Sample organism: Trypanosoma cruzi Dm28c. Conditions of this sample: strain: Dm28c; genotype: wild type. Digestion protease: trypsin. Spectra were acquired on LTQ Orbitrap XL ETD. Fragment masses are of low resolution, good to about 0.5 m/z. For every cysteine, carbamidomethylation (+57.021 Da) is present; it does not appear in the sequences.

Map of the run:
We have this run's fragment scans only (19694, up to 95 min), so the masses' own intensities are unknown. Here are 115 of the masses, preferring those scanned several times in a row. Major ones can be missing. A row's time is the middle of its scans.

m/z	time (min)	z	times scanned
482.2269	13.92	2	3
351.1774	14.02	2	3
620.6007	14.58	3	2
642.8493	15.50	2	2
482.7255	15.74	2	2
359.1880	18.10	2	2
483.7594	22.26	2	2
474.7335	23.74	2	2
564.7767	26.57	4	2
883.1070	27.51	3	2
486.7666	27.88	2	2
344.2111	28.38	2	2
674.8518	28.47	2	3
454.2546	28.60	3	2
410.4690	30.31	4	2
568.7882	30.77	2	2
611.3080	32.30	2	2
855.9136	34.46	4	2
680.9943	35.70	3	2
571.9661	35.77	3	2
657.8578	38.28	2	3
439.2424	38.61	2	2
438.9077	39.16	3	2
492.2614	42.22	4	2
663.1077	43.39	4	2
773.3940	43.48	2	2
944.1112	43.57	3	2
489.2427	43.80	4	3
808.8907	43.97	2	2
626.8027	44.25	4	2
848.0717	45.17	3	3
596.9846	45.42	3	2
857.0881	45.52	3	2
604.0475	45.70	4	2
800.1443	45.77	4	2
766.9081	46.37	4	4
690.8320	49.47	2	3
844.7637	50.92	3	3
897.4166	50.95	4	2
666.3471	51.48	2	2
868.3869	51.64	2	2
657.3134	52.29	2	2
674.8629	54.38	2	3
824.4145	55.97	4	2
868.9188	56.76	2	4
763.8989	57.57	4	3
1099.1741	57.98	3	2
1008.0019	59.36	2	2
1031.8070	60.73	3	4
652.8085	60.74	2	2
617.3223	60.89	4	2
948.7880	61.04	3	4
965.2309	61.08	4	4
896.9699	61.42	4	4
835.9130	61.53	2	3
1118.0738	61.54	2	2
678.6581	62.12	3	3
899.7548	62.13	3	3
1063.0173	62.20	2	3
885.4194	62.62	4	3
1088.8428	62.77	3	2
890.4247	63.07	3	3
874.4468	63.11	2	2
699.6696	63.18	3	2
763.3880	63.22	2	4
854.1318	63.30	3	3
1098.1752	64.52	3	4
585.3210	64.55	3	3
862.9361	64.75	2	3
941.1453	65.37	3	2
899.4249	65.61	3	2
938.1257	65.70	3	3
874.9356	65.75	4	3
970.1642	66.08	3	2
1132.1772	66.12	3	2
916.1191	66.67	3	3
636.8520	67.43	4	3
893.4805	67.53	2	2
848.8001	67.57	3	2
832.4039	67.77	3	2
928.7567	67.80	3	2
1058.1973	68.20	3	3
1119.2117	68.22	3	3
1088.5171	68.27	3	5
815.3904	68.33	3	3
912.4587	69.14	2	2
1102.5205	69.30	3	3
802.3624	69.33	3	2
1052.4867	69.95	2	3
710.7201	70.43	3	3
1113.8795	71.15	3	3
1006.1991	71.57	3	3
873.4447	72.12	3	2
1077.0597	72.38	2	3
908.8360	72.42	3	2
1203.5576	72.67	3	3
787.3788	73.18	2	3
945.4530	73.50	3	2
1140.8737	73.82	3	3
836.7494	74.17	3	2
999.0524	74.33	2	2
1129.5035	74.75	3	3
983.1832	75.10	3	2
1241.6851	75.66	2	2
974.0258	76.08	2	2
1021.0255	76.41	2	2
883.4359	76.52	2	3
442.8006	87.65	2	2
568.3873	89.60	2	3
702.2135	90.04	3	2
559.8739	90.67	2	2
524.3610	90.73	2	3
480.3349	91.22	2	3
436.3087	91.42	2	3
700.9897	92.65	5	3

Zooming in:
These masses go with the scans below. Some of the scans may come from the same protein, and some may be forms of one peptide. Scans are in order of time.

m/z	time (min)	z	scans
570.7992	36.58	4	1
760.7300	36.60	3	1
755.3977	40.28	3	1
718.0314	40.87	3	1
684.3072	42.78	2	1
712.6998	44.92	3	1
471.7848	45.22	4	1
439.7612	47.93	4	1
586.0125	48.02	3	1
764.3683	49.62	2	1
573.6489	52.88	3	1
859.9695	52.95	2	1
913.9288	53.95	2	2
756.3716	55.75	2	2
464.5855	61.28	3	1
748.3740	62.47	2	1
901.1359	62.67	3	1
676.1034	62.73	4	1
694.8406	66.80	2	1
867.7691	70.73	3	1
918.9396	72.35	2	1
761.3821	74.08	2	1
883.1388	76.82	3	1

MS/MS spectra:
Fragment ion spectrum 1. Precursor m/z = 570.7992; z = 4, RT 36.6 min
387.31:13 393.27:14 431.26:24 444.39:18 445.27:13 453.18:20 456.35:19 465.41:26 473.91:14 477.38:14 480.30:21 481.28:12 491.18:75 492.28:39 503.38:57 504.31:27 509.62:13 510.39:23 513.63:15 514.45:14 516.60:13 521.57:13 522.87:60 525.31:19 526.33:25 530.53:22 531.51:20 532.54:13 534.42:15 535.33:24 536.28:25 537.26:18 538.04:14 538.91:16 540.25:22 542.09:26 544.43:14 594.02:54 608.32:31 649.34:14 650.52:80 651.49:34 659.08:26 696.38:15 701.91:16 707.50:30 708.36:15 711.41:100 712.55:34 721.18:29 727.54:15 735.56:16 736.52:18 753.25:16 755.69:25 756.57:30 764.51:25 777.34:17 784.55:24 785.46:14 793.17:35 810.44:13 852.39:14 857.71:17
Ion assignments: y3 393.27 | y4 480.30 | b14 3+ or y10 2+ 491.18 | b11 2+ 594.02 | b12 2+ 650.52 | y6 696.38 | b13 2+ 707.50 | y7 753.25 | b15 2+ 764.51 | b16 2+ 793.17 | y8 810.44 | b17 2+ 857.71
Best hit: KATITKDDTVLLNGGGESSM[Oxidation]VK
Confidence: 90%
Protein: Chaperonin HSP60, mitochondrial (HSP60, Q95046)

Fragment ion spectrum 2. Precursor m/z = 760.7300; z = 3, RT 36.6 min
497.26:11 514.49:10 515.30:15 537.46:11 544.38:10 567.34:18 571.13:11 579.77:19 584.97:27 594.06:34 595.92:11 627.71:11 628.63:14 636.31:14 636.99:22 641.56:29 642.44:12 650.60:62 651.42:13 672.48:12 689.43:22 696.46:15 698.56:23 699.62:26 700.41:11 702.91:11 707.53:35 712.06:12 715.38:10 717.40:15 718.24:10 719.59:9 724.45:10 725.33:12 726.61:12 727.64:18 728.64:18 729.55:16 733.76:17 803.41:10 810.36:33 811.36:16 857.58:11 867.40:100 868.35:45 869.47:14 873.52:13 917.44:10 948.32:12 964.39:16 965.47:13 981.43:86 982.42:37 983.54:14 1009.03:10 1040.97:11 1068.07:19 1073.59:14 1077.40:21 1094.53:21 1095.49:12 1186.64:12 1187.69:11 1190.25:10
Same neutral mass as scan 1, in a different charge state and at about the same time. Recurring here: scan 1's b11 2+, b12 2+, b13 2+, b17 2+ and y8.
Ion assignments: b5 515.30 | b10 2+ 537.46 | y5 567.34 | b11 2+ 594.06 | b12 2+ 650.60 | b13 2+ 707.53 | y8 810.36 | y8 isotope 811.36 | b17 2+ 857.58 | y9 867.40 | y9 isotope 868.35 | b8 873.52 | y10-NH3 964.39 | y10-NH3 isotope 965.47 | y10 981.43 | y10 isotope 982.42 | y20 2+ 1040.97 | b10 1073.59 | y11 1094.53 | y11 isotope 1095.49 | b11 1186.64 | b11 isotope 1187.69
Best hit: KATITKDDTVLLNGGGESSM[Oxidation]VK
Confidence: 90%
Protein: Chaperonin HSP60, mitochondrial (HSP60, Q95046)

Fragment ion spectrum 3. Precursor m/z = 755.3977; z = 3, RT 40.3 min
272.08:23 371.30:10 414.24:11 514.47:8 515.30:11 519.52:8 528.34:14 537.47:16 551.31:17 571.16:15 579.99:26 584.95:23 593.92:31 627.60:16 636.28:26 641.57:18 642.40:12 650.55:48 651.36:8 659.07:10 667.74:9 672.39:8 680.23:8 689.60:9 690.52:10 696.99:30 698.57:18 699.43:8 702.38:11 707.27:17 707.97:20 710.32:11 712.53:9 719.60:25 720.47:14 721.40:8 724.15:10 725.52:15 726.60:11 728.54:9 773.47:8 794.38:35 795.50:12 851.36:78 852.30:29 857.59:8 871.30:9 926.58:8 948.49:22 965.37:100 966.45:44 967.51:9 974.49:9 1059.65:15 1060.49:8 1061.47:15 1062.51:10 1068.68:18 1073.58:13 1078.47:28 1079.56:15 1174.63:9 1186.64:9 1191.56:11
Compared with scan 1, the neutral mass is about 16.00 Da lighter. Shared peaks include scan 1's b11 2+, b12 2+ and b17 2+. Shifted by that mass: that scan's y6 to 680.23, y8 to 794.38.
Ion assignments: b4 414.24 | b5 515.30 | b10 2+ 537.47 | y5 551.31 | b11-H2O 2+ 584.95 | b11 2+ 593.92 | b12 2+ 650.55 | y6 680.23 | b13-H2O 2+ 698.57 | y8 794.38 | y8 isotope 795.50 | y9 851.36 | y9 isotope 852.30 | b17 2+ 857.59 | y10 965.37 | y10 isotope 966.45 | b9 974.49 | b21 2+ or y21-H2O 2+ 1059.65 | y11-NH3 1061.47 | y11-NH3 isotope 1062.51 | y21 2+ 1068.68 | b10 1073.58 | y11 1078.47 | y11 isotope 1079.56 | b11 1186.64 | y12 1191.56
Best hit: KATITKDDTVLLNGGGESSMVK
Confidence: 99%
Protein: Chaperonin HSP60, mitochondrial (HSP60, Q95046)

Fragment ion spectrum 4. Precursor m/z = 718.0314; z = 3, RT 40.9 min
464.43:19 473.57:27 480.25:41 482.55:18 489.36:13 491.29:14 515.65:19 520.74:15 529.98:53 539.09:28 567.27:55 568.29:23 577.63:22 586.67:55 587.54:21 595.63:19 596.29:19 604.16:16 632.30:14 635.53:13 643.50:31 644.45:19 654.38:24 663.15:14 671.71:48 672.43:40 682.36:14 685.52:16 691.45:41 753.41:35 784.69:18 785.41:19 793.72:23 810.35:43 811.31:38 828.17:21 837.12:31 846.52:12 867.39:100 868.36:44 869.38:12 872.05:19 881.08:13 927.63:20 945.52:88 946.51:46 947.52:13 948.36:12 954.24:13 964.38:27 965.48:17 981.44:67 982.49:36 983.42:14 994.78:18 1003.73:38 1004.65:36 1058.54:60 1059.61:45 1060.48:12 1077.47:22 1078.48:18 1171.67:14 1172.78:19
Against scan 1, this peptide measures about 128.10 Da lighter. Shared peaks include that scan's y4, y7 and y8. Shifted by that mass, divided by the ion's charge: scan 1's b11 2+ to 529.98 (b10 2+ here), b12 2+ to 586.67 (b11 2+ here), b13 2+ to 643.50 (b12 2+ here), b17 2+ to 793.72 (b16 2+ here).
Ion assignments: y4 480.25 | y10 2+ 491.29 | b10 2+ 529.98 | y5 567.27 | y5 isotope 568.29 | b11 2+ 586.67 | b12 2+ 643.50 | b13 2+ 671.71 | y7 753.41 | b16 2+ 793.72 | y8 810.35 | b17 2+ 837.12 | b8 846.52 | y9 867.39 | y9 isotope 868.36 | b9 945.52 | b9 isotope 946.51 | b19 2+ 954.24 | y10-NH3 964.38 | y10-NH3 isotope 965.48 | y10 981.44 | y10 isotope 982.49 | b20 2+ 1003.73 | b10 1058.54 | b10 isotope 1059.61 | y11-NH3 1077.47 | y11-NH3 isotope 1078.48 | b11 1171.67
Best hit: ATITKDDTVLLNGGGESSM[Oxidation]VK
Confidence: 99%
Protein: Chaperonin HSP60, mitochondrial (HSP60, Q95046)

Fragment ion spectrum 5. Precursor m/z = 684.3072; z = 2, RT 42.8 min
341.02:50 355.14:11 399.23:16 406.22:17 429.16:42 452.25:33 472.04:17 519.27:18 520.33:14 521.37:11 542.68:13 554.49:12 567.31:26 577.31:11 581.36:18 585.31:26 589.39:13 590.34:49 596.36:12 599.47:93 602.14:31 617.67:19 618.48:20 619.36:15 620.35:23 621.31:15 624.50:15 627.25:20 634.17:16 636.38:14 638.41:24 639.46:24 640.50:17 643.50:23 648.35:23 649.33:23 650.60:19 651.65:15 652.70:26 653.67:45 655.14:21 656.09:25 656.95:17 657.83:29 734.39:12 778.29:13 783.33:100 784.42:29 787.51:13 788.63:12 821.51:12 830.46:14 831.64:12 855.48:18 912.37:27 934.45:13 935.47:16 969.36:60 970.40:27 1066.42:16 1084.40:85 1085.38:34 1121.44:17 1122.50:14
Ion assignments: b4 399.23 | y3 452.25 | y9 2+ 542.68 | y4 or b6-H2O 567.31 | b6 585.31 | y10 2+ 599.47 | y6 783.33 | y6 isotope 784.42 | y7 912.37 | y8 969.36 | y8 isotope 970.40 | y9-H2O 1066.42 | y9 1084.40 | y9 isotope 1085.38
Best hit: GLIDGET[Formyl]SDYNR
Confidence: 45%
Competing matches: GLIDGETS[Formyl]DYNR, probability 40%
The doubt is over which residue is modified.
Protein: Chaperonin HSP60, mitochondrial (HSP60, Q95046)

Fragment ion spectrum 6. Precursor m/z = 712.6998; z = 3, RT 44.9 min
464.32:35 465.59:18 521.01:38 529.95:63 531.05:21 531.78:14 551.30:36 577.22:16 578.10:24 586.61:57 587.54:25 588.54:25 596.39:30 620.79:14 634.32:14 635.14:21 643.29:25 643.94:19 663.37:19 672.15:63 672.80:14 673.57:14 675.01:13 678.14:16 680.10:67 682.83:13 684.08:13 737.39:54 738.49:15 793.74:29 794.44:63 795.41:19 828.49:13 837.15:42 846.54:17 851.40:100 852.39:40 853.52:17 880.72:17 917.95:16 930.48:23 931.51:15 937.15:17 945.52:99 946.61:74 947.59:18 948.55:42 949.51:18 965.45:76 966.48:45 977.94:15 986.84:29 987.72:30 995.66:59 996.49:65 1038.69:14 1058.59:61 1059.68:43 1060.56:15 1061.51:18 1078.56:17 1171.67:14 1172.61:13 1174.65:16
Against scan 4, the neutral mass is about 15.99 Da lighter. Shared peaks include scan 4's b10, b10 2+, b11, b11 2+, b12 2+, b13 2+, b16 2+ and b17 2+. Moved by the same mass, divided by the ion's charge: that scan's b20 2+ to 995.66, y4 to 464.32, y5 to 551.30, y7 to 737.39, y8 to 794.44.
Ion assignments: y4 464.32 | b10 2+ 529.95 | y5 551.30 | b11 2+ 586.61 | y12 2+ 596.39 | b12-H2O 2+ 634.32 | b12 2+ 643.29 | b13 2+ 672.15 | y7 737.39 | y7 isotope 738.49 | b16 2+ 793.74 | y8 794.44 | y8 isotope 795.41 | b17 2+ 837.15 | b8 846.54 | y9 851.40 | y9 isotope 852.39 | b18 2+ 880.72 | b19-H2O 2+ 937.15 | b9 945.52 | b9 isotope 946.61 | y10 965.45 | y10 isotope 966.48 | b20 2+ 995.66 | b10 1058.59 | b10 isotope 1059.68 | y11-NH3 1061.51 | y11 1078.56 | b11 1171.67
Best hit: ATITKDDTVLLNGGGESSMVK
Confidence: 99%
Protein: Chaperonin HSP60, mitochondrial (HSP60, Q95046)

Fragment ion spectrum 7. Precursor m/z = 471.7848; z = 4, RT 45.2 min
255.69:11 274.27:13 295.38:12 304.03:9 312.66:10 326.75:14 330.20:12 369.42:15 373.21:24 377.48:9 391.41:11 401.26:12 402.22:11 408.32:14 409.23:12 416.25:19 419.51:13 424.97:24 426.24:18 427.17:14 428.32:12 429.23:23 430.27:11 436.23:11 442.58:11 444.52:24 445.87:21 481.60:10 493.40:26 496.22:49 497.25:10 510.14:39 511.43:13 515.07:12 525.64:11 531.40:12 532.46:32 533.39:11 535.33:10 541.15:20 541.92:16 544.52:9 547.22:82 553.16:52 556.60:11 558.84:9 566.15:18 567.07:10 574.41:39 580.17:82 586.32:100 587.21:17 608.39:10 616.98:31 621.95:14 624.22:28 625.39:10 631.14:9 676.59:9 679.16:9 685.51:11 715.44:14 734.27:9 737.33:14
Ion assignments: y3 373.21 | y4 510.14 | y15 3+ 553.16 | b11 2+ 574.41 | y16 3+ 586.32 | y11 2+ 616.98 | y5 624.22 | y5 isotope 625.39 | y12 2+ 685.51 | y6 737.33
Best hit: KVSSIHTILPALNHVVR
Confidence: 99%
Protein: Chaperonin HSP60, mitochondrial (HSP60, Q95046)

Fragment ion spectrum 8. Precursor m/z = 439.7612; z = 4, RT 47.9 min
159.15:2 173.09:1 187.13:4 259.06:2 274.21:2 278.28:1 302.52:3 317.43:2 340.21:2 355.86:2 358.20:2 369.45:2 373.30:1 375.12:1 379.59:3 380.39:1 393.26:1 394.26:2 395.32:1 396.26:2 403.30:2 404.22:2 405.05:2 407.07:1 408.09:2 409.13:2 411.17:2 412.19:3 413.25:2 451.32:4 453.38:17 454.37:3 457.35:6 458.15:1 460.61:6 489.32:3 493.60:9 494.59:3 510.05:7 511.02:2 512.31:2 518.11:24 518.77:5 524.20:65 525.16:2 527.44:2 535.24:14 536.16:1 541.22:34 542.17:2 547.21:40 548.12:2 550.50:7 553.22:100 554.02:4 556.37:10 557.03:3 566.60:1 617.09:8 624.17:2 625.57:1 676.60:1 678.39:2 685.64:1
Ion assignments: y8 2+ 453.38 | y14-H2O 3+ 518.11 | b5 524.20 | b5 isotope 525.16 | y15 3+ 553.22 | y11 2+ 617.09
Best hit: VSSIHTILPALNHVVR
Confidence: 99%
Protein: Chaperonin HSP60, mitochondrial (HSP60, Q95046)

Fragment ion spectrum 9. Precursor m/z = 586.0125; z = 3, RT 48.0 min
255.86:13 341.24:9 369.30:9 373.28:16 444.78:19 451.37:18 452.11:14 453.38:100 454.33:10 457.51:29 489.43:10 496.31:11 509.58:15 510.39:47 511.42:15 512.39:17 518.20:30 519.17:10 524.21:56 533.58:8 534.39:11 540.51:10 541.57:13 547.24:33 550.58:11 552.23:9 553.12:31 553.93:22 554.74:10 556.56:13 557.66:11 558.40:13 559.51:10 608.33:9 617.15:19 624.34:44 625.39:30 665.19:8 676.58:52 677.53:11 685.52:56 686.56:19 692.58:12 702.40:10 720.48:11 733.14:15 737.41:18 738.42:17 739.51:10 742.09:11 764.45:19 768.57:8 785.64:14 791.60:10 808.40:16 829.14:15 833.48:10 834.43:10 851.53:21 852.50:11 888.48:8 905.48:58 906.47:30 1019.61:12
The same neutral mass as scan 8, at another charge and at about the same time. Recurring here: scan 8's y8 2+, y11 2+ and y15 3+.
Ion assignments: y6 2+ or b4-H2O 369.30 | y3 373.28 | y8 2+ 453.38 | a5 496.31 | y4 or b10 2+ 510.39 | b5 or y14 3+ 524.21 | y15 3+ 553.12 | y11 2+ 617.15 | y5 624.34 | y12-H2O 2+ 676.58 | y12 2+ 685.52 | b13 2+ 692.58 | y6 737.41 | y13 2+ or b14 2+ 742.09 | y14 2+ 785.64 | b15 2+ 791.60 | y7 808.40 | y15 2+ 829.14 | b8-H2O 833.48 | b8 851.53 | b8 isotope 852.50 | y8 905.48 | y8 isotope 906.47 | b10 1019.61
Best hit: VSSIHTILPALNHVVR
Confidence: 99%
Protein: Chaperonin HSP60, mitochondrial (HSP60, Q95046)

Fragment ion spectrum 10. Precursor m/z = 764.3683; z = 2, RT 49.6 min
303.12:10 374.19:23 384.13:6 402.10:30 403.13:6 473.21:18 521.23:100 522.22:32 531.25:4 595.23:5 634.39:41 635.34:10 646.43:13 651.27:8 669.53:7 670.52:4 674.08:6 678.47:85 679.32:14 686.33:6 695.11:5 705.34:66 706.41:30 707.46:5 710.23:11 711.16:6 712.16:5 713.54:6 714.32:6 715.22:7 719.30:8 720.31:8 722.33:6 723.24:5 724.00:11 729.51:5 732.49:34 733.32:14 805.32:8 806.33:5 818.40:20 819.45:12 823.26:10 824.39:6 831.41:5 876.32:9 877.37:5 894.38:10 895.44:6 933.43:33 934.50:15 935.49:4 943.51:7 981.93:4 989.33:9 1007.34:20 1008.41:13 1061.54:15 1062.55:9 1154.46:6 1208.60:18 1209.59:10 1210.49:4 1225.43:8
Ion assignments: y3 303.12 | y4 374.19 | y5 521.23 | y5 isotope 522.22 | y10 2+ 531.25 | b5 595.23 | y6 634.39 | y6 isotope 635.34 | y12 2+ 678.47 | y7 705.34 | y7 isotope 706.41 | b6 710.23 | b6 isotope 711.16 | b7-H2O 805.32 | y8 818.40 | y8 isotope 819.45 | b7 823.26 | b7 isotope 824.39 | b8-H2O 876.32 | b8 894.38 | b8 isotope 895.44 | y9 933.43 | y9 isotope 934.50 | b9-H2O 989.33 | b9 1007.34 | b9 isotope 1008.41 | y10 1061.54 | y10 isotope 1062.55 | b10 1154.46 | y11 1208.60 | y11 isotope 1209.59 | b11 1225.43
Best hit: TAM[Oxidation]M[Oxidation]QDIAIFAGAR
Confidence: 99%
Protein: Chaperonin HSP60, mitochondrial (HSP60, Q95046)

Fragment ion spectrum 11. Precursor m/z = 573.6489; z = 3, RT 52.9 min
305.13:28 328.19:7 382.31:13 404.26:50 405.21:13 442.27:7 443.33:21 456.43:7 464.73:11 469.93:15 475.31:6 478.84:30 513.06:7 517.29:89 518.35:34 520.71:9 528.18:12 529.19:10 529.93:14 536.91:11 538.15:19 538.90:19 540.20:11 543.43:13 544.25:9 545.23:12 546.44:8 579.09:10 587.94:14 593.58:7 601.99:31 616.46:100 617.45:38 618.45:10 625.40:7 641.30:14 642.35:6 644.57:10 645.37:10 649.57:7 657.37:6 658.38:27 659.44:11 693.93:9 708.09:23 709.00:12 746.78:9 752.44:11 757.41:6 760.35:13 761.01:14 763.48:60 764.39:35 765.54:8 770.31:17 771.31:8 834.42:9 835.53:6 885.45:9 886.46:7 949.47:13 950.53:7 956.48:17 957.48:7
Ion assignments: y3 305.13 | b3 328.19 | y4 404.26 | y4 isotope 405.21 | b8 2+ 443.33 | y9 2+ 475.31 | b9 2+ 478.84 | y5 517.29 | y5 isotope 518.35 | b5 528.18 | b10-H2O 2+ 543.43 | b11 2+ 601.99 | y6 616.46 | y6 isotope 617.45 | b6 641.30 | b6 isotope 642.35 | b12 2+ 658.38 | b13 2+ 708.09 | y14 2+ 760.35 | y7 763.48 | y7 isotope 764.39 | b7 770.31 | b7 isotope 771.31 | y8 834.42 | b8 885.45 | y9 949.47 | y9 isotope 950.53 | b9 956.48 | b9 isotope 957.48
Best hit: AQKAELEDAFVLVSAK
Confidence: 99%
Protein: Chaperonin HSP60, mitochondrial (HSP60, Q95046)

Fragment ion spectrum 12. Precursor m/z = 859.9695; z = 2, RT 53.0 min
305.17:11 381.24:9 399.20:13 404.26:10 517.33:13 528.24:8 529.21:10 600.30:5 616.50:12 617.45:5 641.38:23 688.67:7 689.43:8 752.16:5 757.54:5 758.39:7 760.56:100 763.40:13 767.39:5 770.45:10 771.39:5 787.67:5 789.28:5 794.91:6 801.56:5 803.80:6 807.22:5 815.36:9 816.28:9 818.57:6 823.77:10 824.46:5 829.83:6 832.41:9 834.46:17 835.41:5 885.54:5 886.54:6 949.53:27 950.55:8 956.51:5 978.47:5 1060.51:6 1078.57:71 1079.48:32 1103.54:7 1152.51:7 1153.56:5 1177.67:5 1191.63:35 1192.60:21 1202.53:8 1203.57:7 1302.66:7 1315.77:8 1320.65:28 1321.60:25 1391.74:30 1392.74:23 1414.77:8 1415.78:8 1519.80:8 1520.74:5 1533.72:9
Same neutral mass as scan 11, in a different charge state and at about the same time. Recurring here: scan 11's y3, y4, y5, y6, y7, y8, y9 and y14 2+.
Ion assignments: y3 305.17 | b4-H2O 381.24 | b4 399.20 | y4 404.26 | y5 517.33 | b5 528.24 | y6 616.50 | y6 isotope 617.45 | b6 641.38 | y14 2+ 760.56 | y7 763.40 | b7 770.45 | b7 isotope 771.39 | y15 2+ 824.46 | y8 834.46 | y8 isotope 835.41 | b8 885.54 | y9 949.53 | y9 isotope 950.55 | b9 956.51 | y10-H2O 1060.51 | y10 1078.57 | y10 isotope 1079.48 | b10 1103.54 | y11 1191.63 | y11 isotope 1192.60 | b11 1202.53 | b11 isotope 1203.57 | y12-H2O 1302.66 | b12 1315.77 | y12 1320.65 | y12 isotope 1321.60 | y13 1391.74 | y13 isotope 1392.74 | b13 1414.77 | b13 isotope 1415.78 | y14 1519.80 | y14 isotope 1520.74
Best hit: AQKAELEDAFVLVSAK
Confidence: 99%
Protein: Chaperonin HSP60, mitochondrial (HSP60, Q95046)

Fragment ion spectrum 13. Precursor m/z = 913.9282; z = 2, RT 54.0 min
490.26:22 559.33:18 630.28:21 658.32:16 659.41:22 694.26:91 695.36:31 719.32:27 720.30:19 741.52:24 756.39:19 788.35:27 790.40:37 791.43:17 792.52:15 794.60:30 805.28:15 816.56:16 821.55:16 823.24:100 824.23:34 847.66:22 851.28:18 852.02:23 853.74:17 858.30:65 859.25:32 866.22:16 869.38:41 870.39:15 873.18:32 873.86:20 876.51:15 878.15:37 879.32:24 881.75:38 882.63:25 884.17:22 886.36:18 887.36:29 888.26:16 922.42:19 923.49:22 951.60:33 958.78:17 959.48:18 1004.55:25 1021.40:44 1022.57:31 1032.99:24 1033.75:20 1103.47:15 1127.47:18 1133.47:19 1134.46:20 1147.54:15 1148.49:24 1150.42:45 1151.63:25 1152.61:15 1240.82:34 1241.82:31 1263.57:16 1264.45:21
Ion assignments: y4 490.26 | y6 694.26 | y6 isotope 695.36 | b7-H2O 788.35 | y7-H2O 805.28 | y7 823.24 | y7 isotope 824.23 | b8-H2O 887.36 | b8-H2O isotope 888.26 | y8 922.42 | y9 1021.40 | y9 isotope 1022.57 | b10 1133.47 | y10 1150.42 | y11 1263.57
Best hit: TMTTELEVVEGM[Oxidation]SIDR
Confidence: 90%
Protein: Chaperonin HSP60, mitochondrial (HSP60, Q95046)

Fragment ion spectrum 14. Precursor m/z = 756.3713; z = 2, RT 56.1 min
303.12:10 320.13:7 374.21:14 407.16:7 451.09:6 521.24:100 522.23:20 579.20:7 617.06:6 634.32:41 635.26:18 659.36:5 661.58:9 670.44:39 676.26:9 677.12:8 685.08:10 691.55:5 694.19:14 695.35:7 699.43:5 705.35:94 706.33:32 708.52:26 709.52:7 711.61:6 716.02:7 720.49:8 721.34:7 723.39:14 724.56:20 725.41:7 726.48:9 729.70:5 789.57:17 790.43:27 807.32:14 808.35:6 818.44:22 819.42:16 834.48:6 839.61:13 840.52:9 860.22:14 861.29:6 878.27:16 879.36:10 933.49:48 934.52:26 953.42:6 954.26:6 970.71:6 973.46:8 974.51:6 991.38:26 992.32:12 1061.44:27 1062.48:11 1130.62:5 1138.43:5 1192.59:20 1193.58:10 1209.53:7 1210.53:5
Against scan 10, the neutral mass is about 15.99 Da lighter. Recurring here: that scan's y3, y4, y5, y6, y7, y8, y9 and y10. Moved by the same mass: scan 10's b5 to 579.20, b6 to 694.19, b7 to 807.32, b8 to 878.27, b9 to 991.38.
Ion assignments: y3 303.12 | b3 320.13 | y4 374.21 | b4 451.09 | y5 521.24 | y5 isotope 522.23 | b5 579.20 | y6 634.32 | y6 isotope 635.26 | y12 2+ 670.44 | b6-H2O 676.26 | b6 694.19 | b6 isotope 695.35 | y7 705.35 | y7 isotope 706.33 | b7 807.32 | b7 isotope 808.35 | y8 818.44 | b8 878.27 | b8 isotope 879.36 | y9 933.49 | y9 isotope 934.52 | b9-H2O 973.46 | b9 991.38 | b9 isotope 992.32 | y10 1061.44 | y10 isotope 1062.48 | b10 1138.43 | y11 1192.59 | y11 isotope 1193.58 | b11 1209.53 | b11 isotope 1210.53
Best hit: TAM[Oxidation]MQDIAIFAGAR
Confidence: 95%
Protein: Chaperonin HSP60, mitochondrial (HSP60, Q95046)

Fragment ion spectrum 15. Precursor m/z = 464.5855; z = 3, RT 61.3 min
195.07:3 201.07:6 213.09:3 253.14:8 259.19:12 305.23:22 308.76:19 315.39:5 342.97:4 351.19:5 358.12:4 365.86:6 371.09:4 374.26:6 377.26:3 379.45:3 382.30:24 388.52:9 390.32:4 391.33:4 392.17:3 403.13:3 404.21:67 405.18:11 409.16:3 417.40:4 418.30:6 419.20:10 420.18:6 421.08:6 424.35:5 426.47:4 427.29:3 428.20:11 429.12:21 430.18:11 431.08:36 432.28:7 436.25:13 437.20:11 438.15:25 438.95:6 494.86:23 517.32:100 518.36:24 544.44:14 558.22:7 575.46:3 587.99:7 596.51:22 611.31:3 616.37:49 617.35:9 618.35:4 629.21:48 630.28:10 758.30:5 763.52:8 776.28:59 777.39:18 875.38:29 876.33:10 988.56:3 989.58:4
Against scan 12, the neutral mass is about 327.19 Da lighter. Recurring here: that scan's y3, y4, y5, y6 and y7. Shifted by that mass: that scan's b8 to 558.22 (b5 here), b9 to 629.21 (b6 here), b10 to 776.28 (b7 here), b11 to 875.38 (b8 here), b12 to 988.56 (b9 here).
Ion assignments: y5 2+ 259.19 | y3 305.23 | y6 2+ 308.76 | y7 2+ 382.30 | b7 2+ 388.52 | y4 404.21 | y4 isotope 405.18 | b8-H2O 2+ 429.12 | b8 2+ 438.15 | b9 2+ 494.86 | y5 517.32 | y5 isotope 518.36 | b10 2+ 544.44 | b5 558.22 | y11 2+ 596.51 | y6 616.37 | y6 isotope 617.35 | b6 629.21 | b6 isotope 630.28 | b7-H2O 758.30 | y7 763.52 | b7 776.28 | b7 isotope 777.39 | b8 875.38 | b8 isotope 876.33 | b9 988.56
Best hit: AELEDAFVLVSAK
Confidence: 99%
Protein: Chaperonin HSP60, mitochondrial (HSP60, Q95046)

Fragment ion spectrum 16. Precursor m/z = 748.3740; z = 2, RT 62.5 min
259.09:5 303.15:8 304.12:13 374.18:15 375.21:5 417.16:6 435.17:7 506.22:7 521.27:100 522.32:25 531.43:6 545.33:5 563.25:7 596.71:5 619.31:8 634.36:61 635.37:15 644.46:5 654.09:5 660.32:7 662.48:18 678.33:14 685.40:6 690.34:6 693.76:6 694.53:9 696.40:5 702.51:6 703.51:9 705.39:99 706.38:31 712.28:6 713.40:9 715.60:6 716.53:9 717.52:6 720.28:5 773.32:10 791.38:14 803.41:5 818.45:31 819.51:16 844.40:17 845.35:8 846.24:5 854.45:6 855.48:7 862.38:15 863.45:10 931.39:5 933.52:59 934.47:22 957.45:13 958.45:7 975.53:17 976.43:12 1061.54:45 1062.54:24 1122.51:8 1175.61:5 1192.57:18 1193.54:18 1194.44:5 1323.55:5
Compared with scan 14, this peptide measures about 15.99 Da lighter. Shared peaks include scan 14's y4, y5, y6, y7, y8, y9, y10 and y11. Shifted by that mass: that scan's b3 to 304.12, b4 to 435.17, b5 to 563.25, b6 to 678.33, b7 to 791.38.
Ion assignments: y3 303.15 | b3 304.12 | y4 374.18 | y4 isotope 375.21 | b4-H2O 417.16 | b4 435.17 | y5 521.27 | y5 isotope 522.32 | y10 2+ 531.43 | b5-H2O 545.33 | b5 563.25 | y11 2+ 596.71 | y6 634.36 | y6 isotope 635.37 | b6-H2O 660.32 | y12 2+ 662.48 | b6 678.33 | y7 705.39 | y7 isotope 706.38 | b7-H2O 773.32 | b7 791.38 | y8 818.45 | y8 isotope 819.51 | b8-H2O 844.40 | b8 862.38 | b8 isotope 863.45 | y9 933.52 | y9 isotope 934.47 | b9-H2O 957.45 | b9 975.53 | b9 isotope 976.43 | y10 1061.54 | y10 isotope 1062.54 | b10 1122.51 | y11 1192.57 | b11 1193.54 | b11 isotope 1194.44 | y12 1323.55
Best hit: TAMMQDIAIFAGAR
Confidence: 99%
Protein: Chaperonin HSP60, mitochondrial (HSP60, Q95046)

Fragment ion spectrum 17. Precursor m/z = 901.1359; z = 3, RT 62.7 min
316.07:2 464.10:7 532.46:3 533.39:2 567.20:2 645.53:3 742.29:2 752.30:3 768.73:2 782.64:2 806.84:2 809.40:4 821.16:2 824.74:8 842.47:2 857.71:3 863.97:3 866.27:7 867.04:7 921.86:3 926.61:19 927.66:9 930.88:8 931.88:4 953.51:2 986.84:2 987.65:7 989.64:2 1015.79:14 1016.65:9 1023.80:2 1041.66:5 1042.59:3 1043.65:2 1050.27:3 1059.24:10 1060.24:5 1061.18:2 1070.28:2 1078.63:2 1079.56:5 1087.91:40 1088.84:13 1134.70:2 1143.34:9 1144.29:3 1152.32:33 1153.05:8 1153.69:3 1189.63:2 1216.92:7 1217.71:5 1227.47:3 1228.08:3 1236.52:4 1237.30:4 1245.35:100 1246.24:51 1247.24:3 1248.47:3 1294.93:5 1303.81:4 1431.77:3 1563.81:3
Ion assignments: y5 532.46 | b6-H2O 567.20 | y6 645.53 | y15 2+ 809.40 | b9 842.47 | y16 2+ 866.27 | y9 926.61 | y9 isotope 927.66 | b10-H2O 953.51 | y19 2+ 1015.79 | y10 1041.66 | y10 isotope 1042.59 | y20 2+ 1059.24 | y21 2+ 1087.91 | y22-H2O 2+ 1143.34 | y22 2+ 1152.32 | y23 2+ 1216.92 | y24 2+ 1245.35 | y25 2+ 1294.93 | y13 1431.77
Best hit: LVGEEGSGLELDAENFDPAILGTVKK
Confidence: 99%
Protein: Chaperonin HSP60, mitochondrial (HSP60, Q95046)

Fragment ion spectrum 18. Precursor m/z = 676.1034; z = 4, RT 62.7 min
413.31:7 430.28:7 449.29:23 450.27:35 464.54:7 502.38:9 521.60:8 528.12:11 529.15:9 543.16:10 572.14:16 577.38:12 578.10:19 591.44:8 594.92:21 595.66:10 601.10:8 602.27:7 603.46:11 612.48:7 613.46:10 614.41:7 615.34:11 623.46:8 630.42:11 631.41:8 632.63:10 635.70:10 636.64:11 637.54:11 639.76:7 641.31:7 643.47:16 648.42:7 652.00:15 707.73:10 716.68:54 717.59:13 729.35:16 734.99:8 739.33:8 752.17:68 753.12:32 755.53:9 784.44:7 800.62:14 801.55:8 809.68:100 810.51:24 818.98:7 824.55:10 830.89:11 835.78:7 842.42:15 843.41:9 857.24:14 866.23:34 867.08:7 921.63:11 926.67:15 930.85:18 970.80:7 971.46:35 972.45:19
The same neutral mass as scan 17, at another charge and at about the same time. Shared peaks include scan 17's b9, y9, y15 2+ and y16 2+.
Ion assignments: y13 2+ 716.68 | b8 729.35 | y14 2+ 752.17 | y15 2+ 809.68 | b9 842.42 | b9 isotope 843.41 | y16 2+ 866.23 | y9 926.67 | b10 971.46
Best hit: LVGEEGSGLELDAENFDPAILGTVKK
Confidence: 90%
Protein: Chaperonin HSP60, mitochondrial (HSP60, Q95046)

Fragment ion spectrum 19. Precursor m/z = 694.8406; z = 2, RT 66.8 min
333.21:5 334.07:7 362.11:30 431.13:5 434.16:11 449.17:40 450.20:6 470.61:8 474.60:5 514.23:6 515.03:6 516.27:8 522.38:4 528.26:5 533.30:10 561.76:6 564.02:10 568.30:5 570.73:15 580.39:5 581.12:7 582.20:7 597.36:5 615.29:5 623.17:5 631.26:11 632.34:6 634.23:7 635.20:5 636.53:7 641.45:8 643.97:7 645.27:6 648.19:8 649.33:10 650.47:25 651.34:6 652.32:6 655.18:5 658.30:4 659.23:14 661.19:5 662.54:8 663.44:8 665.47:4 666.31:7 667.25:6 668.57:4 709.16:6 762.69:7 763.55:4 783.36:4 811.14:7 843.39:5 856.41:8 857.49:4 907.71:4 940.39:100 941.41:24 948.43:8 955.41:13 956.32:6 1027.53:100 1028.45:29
Ion assignments: y3 333.21 | a3 334.07 | b3 362.11 | b4-H2O 431.13 | y4 434.16 | b4 449.17 | b4 isotope 450.20 | y9 2+ 514.23 | y5-NH3 516.27 | b5-H2O 528.26 | y5 533.30 | y10 2+ 570.73 | y7 843.39 | b7 856.41 | b7 isotope 857.49 | y8 940.39 | y8 isotope 941.41 | b8 955.41 | b8 isotope 956.32 | y9 1027.53 | y9 isotope 1028.45
Best hit: [Formyl]-GYISPYFVTDAK
Confidence: 85%
Protein: Chaperonin HSP60, mitochondrial (HSP60, Q95046)

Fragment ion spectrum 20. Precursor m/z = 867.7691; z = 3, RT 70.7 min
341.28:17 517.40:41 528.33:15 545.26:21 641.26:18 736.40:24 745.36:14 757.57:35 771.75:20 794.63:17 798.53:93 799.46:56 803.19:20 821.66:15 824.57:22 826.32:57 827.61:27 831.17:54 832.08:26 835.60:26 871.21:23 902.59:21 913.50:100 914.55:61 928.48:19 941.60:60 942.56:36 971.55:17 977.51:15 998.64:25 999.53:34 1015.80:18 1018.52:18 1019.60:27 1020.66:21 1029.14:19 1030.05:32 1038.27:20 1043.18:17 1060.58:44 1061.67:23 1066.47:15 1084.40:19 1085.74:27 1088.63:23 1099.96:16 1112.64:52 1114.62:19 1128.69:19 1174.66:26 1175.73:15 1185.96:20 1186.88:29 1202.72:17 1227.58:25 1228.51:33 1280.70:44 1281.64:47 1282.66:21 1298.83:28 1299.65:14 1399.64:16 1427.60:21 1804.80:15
Ion assignments: y5 517.40 | b5 528.33 | y14-H2O 2+ 736.40 | y14 2+ 745.36 | b8 757.57 | b15 2+ 771.75 | y8 798.53 | y8 isotope 799.46 | b17 2+ 902.59 | y9 913.50 | y9 isotope 914.55 | a10 971.55 | b19-H2O 2+ 977.51 | b10 999.53 | b20 2+ 1043.18 | y10 1060.58 | y10 isotope 1061.67 | b21 2+ 1099.96 | b11 1112.64 | y11 1174.66 | y11 isotope 1175.73 | b12 1227.58 | b24 2+ 1228.51 | b13-H2O 1280.70 | b14 1427.60
Best hit: LVGEEGS[Formyl]GLELDAENFDPAILGTVK
Confidence: 20%
Competing matches: [Formyl]-LVGEEGSGLELDAENFDPAILGTVK, probability 15%
The doubt is over which residue is modified.
Protein: Chaperonin HSP60, mitochondrial (HSP60, Q95046), if the peptide is right

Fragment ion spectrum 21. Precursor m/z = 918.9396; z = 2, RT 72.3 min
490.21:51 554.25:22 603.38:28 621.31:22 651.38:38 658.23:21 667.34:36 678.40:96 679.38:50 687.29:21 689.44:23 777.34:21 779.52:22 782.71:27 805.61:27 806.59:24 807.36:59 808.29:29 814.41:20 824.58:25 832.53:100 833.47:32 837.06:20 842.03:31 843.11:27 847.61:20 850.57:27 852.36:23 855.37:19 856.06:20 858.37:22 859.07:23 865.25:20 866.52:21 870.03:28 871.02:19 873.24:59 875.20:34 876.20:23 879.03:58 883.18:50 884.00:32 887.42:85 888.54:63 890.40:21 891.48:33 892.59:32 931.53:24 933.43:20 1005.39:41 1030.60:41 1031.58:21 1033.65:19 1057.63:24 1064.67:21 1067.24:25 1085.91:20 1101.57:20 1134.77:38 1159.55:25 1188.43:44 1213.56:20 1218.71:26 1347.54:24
Ion assignments: y4 490.21 | y5-H2O 603.38 | y5 621.31 | y6 678.40 | y6 isotope 679.38 | y7 807.36 | y7 isotope 808.29 | b7-H2O 814.41 | b7 832.53 | b7 isotope 833.47 | b8 931.53 | y9 1005.39 | b9 1030.60 | b9 isotope 1031.58 | y10 1134.77 | b10 1159.55 | b12 1347.54
Best hit: [Delta:H(2)C(2)]-TMTTELEVVEGMSIDR
Confidence: 85%
Protein: Chaperonin HSP60, mitochondrial (HSP60, Q95046)

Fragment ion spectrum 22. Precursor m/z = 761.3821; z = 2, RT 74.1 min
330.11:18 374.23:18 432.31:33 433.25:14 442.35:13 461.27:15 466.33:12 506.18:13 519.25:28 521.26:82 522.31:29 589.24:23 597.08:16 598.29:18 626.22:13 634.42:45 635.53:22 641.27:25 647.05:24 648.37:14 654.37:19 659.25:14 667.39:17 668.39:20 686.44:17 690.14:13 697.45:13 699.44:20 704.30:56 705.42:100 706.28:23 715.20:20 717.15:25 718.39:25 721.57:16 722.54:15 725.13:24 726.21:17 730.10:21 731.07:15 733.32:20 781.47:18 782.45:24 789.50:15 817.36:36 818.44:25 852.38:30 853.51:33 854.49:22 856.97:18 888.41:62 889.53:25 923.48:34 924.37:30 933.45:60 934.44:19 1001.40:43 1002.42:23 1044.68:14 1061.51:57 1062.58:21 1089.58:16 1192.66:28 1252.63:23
Relative to scan 16, this peptide measures about 26.02 Da heavier. The peaks in common include that scan's y4, y5, y6, y7, y9, y10 and y11. Moved by the same mass: scan 16's b3 to 330.11, b4 to 461.27, b5 to 589.24, b6 to 704.30, b7 to 817.36.
Ion assignments: b3 330.11 | y4 374.23 | b4 461.27 | y5 521.26 | y5 isotope 522.31 | b5 589.24 | y6 634.42 | y6 isotope 635.53 | b6 704.30 | y7 705.42 | y7 isotope 706.28 | b7 817.36 | b8 888.41 | b8 isotope 889.53 | y9 933.45 | y9 isotope 934.44 | b9 1001.40 | b9 isotope 1002.42 | y10 1061.51 | y10 isotope 1062.58 | y11 1192.66
Best hit: [Delta:H(2)C(2)]-TAMMQDIAIFAGAR
Confidence: 90%
Protein: Chaperonin HSP60, mitochondrial (HSP60, Q95046)

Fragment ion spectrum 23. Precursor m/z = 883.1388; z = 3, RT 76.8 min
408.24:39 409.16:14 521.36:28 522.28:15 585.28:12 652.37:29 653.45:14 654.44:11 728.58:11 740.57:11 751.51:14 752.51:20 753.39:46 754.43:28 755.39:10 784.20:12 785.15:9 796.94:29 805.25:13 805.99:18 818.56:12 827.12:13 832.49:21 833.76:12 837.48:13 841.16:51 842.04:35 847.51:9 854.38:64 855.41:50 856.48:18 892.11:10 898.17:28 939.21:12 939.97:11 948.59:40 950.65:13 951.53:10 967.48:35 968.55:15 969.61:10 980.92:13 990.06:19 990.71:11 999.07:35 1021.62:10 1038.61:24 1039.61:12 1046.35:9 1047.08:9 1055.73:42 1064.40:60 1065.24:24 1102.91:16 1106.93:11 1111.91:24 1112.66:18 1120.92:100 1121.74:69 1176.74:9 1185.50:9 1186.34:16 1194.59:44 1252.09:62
Ion assignments: y3 408.24 | y3 isotope 409.16 | y4 521.36 | y5 652.37 | y5 isotope 653.45 | b7 751.51 | y6 753.39 | y6 isotope 754.43 | y7-NH3 837.48 | b16 2+ 841.16 | b8-NH3 847.51 | y7 854.38 | b18-H2O 2+ 939.21 | y8 967.48 | y8 isotope 968.55 | y9 1038.61 | y9 isotope 1039.61 | b20 2+ 1064.40 | b21 2+ 1120.92 | b22 2+ 1194.59
Best hit: TGRPLLIIADDVESEALTTMIFNK
Confidence: 99%
Protein: Chaperonin HSP60, mitochondrial (HSP60, Q95046)

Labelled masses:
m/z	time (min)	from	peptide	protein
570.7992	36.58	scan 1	KATITKDDTVLLNGGGESSM[Oxidation]VK	HSP60
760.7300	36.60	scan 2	KATITKDDTVLLNGGGESSM[Oxidation]VK	HSP60
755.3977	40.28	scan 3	KATITKDDTVLLNGGGESSMVK	HSP60
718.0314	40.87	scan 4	ATITKDDTVLLNGGGESSM[Oxidation]VK	HSP60
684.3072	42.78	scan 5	GLIDGET[Formyl]SDYNR (site uncertain)	HSP60
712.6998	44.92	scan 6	ATITKDDTVLLNGGGESSMVK	HSP60
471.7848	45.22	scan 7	KVSSIHTILPALNHVVR	HSP60
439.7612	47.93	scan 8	VSSIHTILPALNHVVR	HSP60
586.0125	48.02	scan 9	VSSIHTILPALNHVVR	HSP60
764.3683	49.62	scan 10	TAM[Oxidation]M[Oxidation]QDIAIFAGAR	HSP60
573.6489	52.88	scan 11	AQKAELEDAFVLVSAK	HSP60
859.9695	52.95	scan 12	AQKAELEDAFVLVSAK	HSP60
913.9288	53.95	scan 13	TMTTELEVVEGM[Oxidation]SIDR	HSP60
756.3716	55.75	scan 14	TAM[Oxidation]MQDIAIFAGAR	HSP60
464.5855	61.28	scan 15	AELEDAFVLVSAK	HSP60
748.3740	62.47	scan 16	TAMMQDIAIFAGAR	HSP60
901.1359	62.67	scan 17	LVGEEGSGLELDAENFDPAILGTVKK	HSP60
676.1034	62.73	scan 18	LVGEEGSGLELDAENFDPAILGTVKK	HSP60
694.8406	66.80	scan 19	[Formyl]-GYISPYFVTDAK	HSP60
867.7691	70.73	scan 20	LVGEEGS[Formyl]GLELDAENFDPAILGTVK (only a guess)	HSP60, if the peptide is right
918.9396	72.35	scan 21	[Delta:H(2)C(2)]-TMTTELEVVEGMSIDR	HSP60
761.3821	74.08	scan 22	[Delta:H(2)C(2)]-TAMMQDIAIFAGAR	HSP60
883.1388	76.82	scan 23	TGRPLLIIADDVESEALTTMIFNK	HSP60

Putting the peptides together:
- Scans 1, 2, 3, 4, 5, 6, 7, 8, 9, 10, 11, 12, 13, 14, 15, 16, 17, 18, 19, 21, 22 and 23: 12 peptides of Chaperonin HSP60, mitochondrial (HSP60, Q95046). These scans cover residues 189-273, 293-353 and 361-372 of its 562 residues. Scan 20 may belong here too.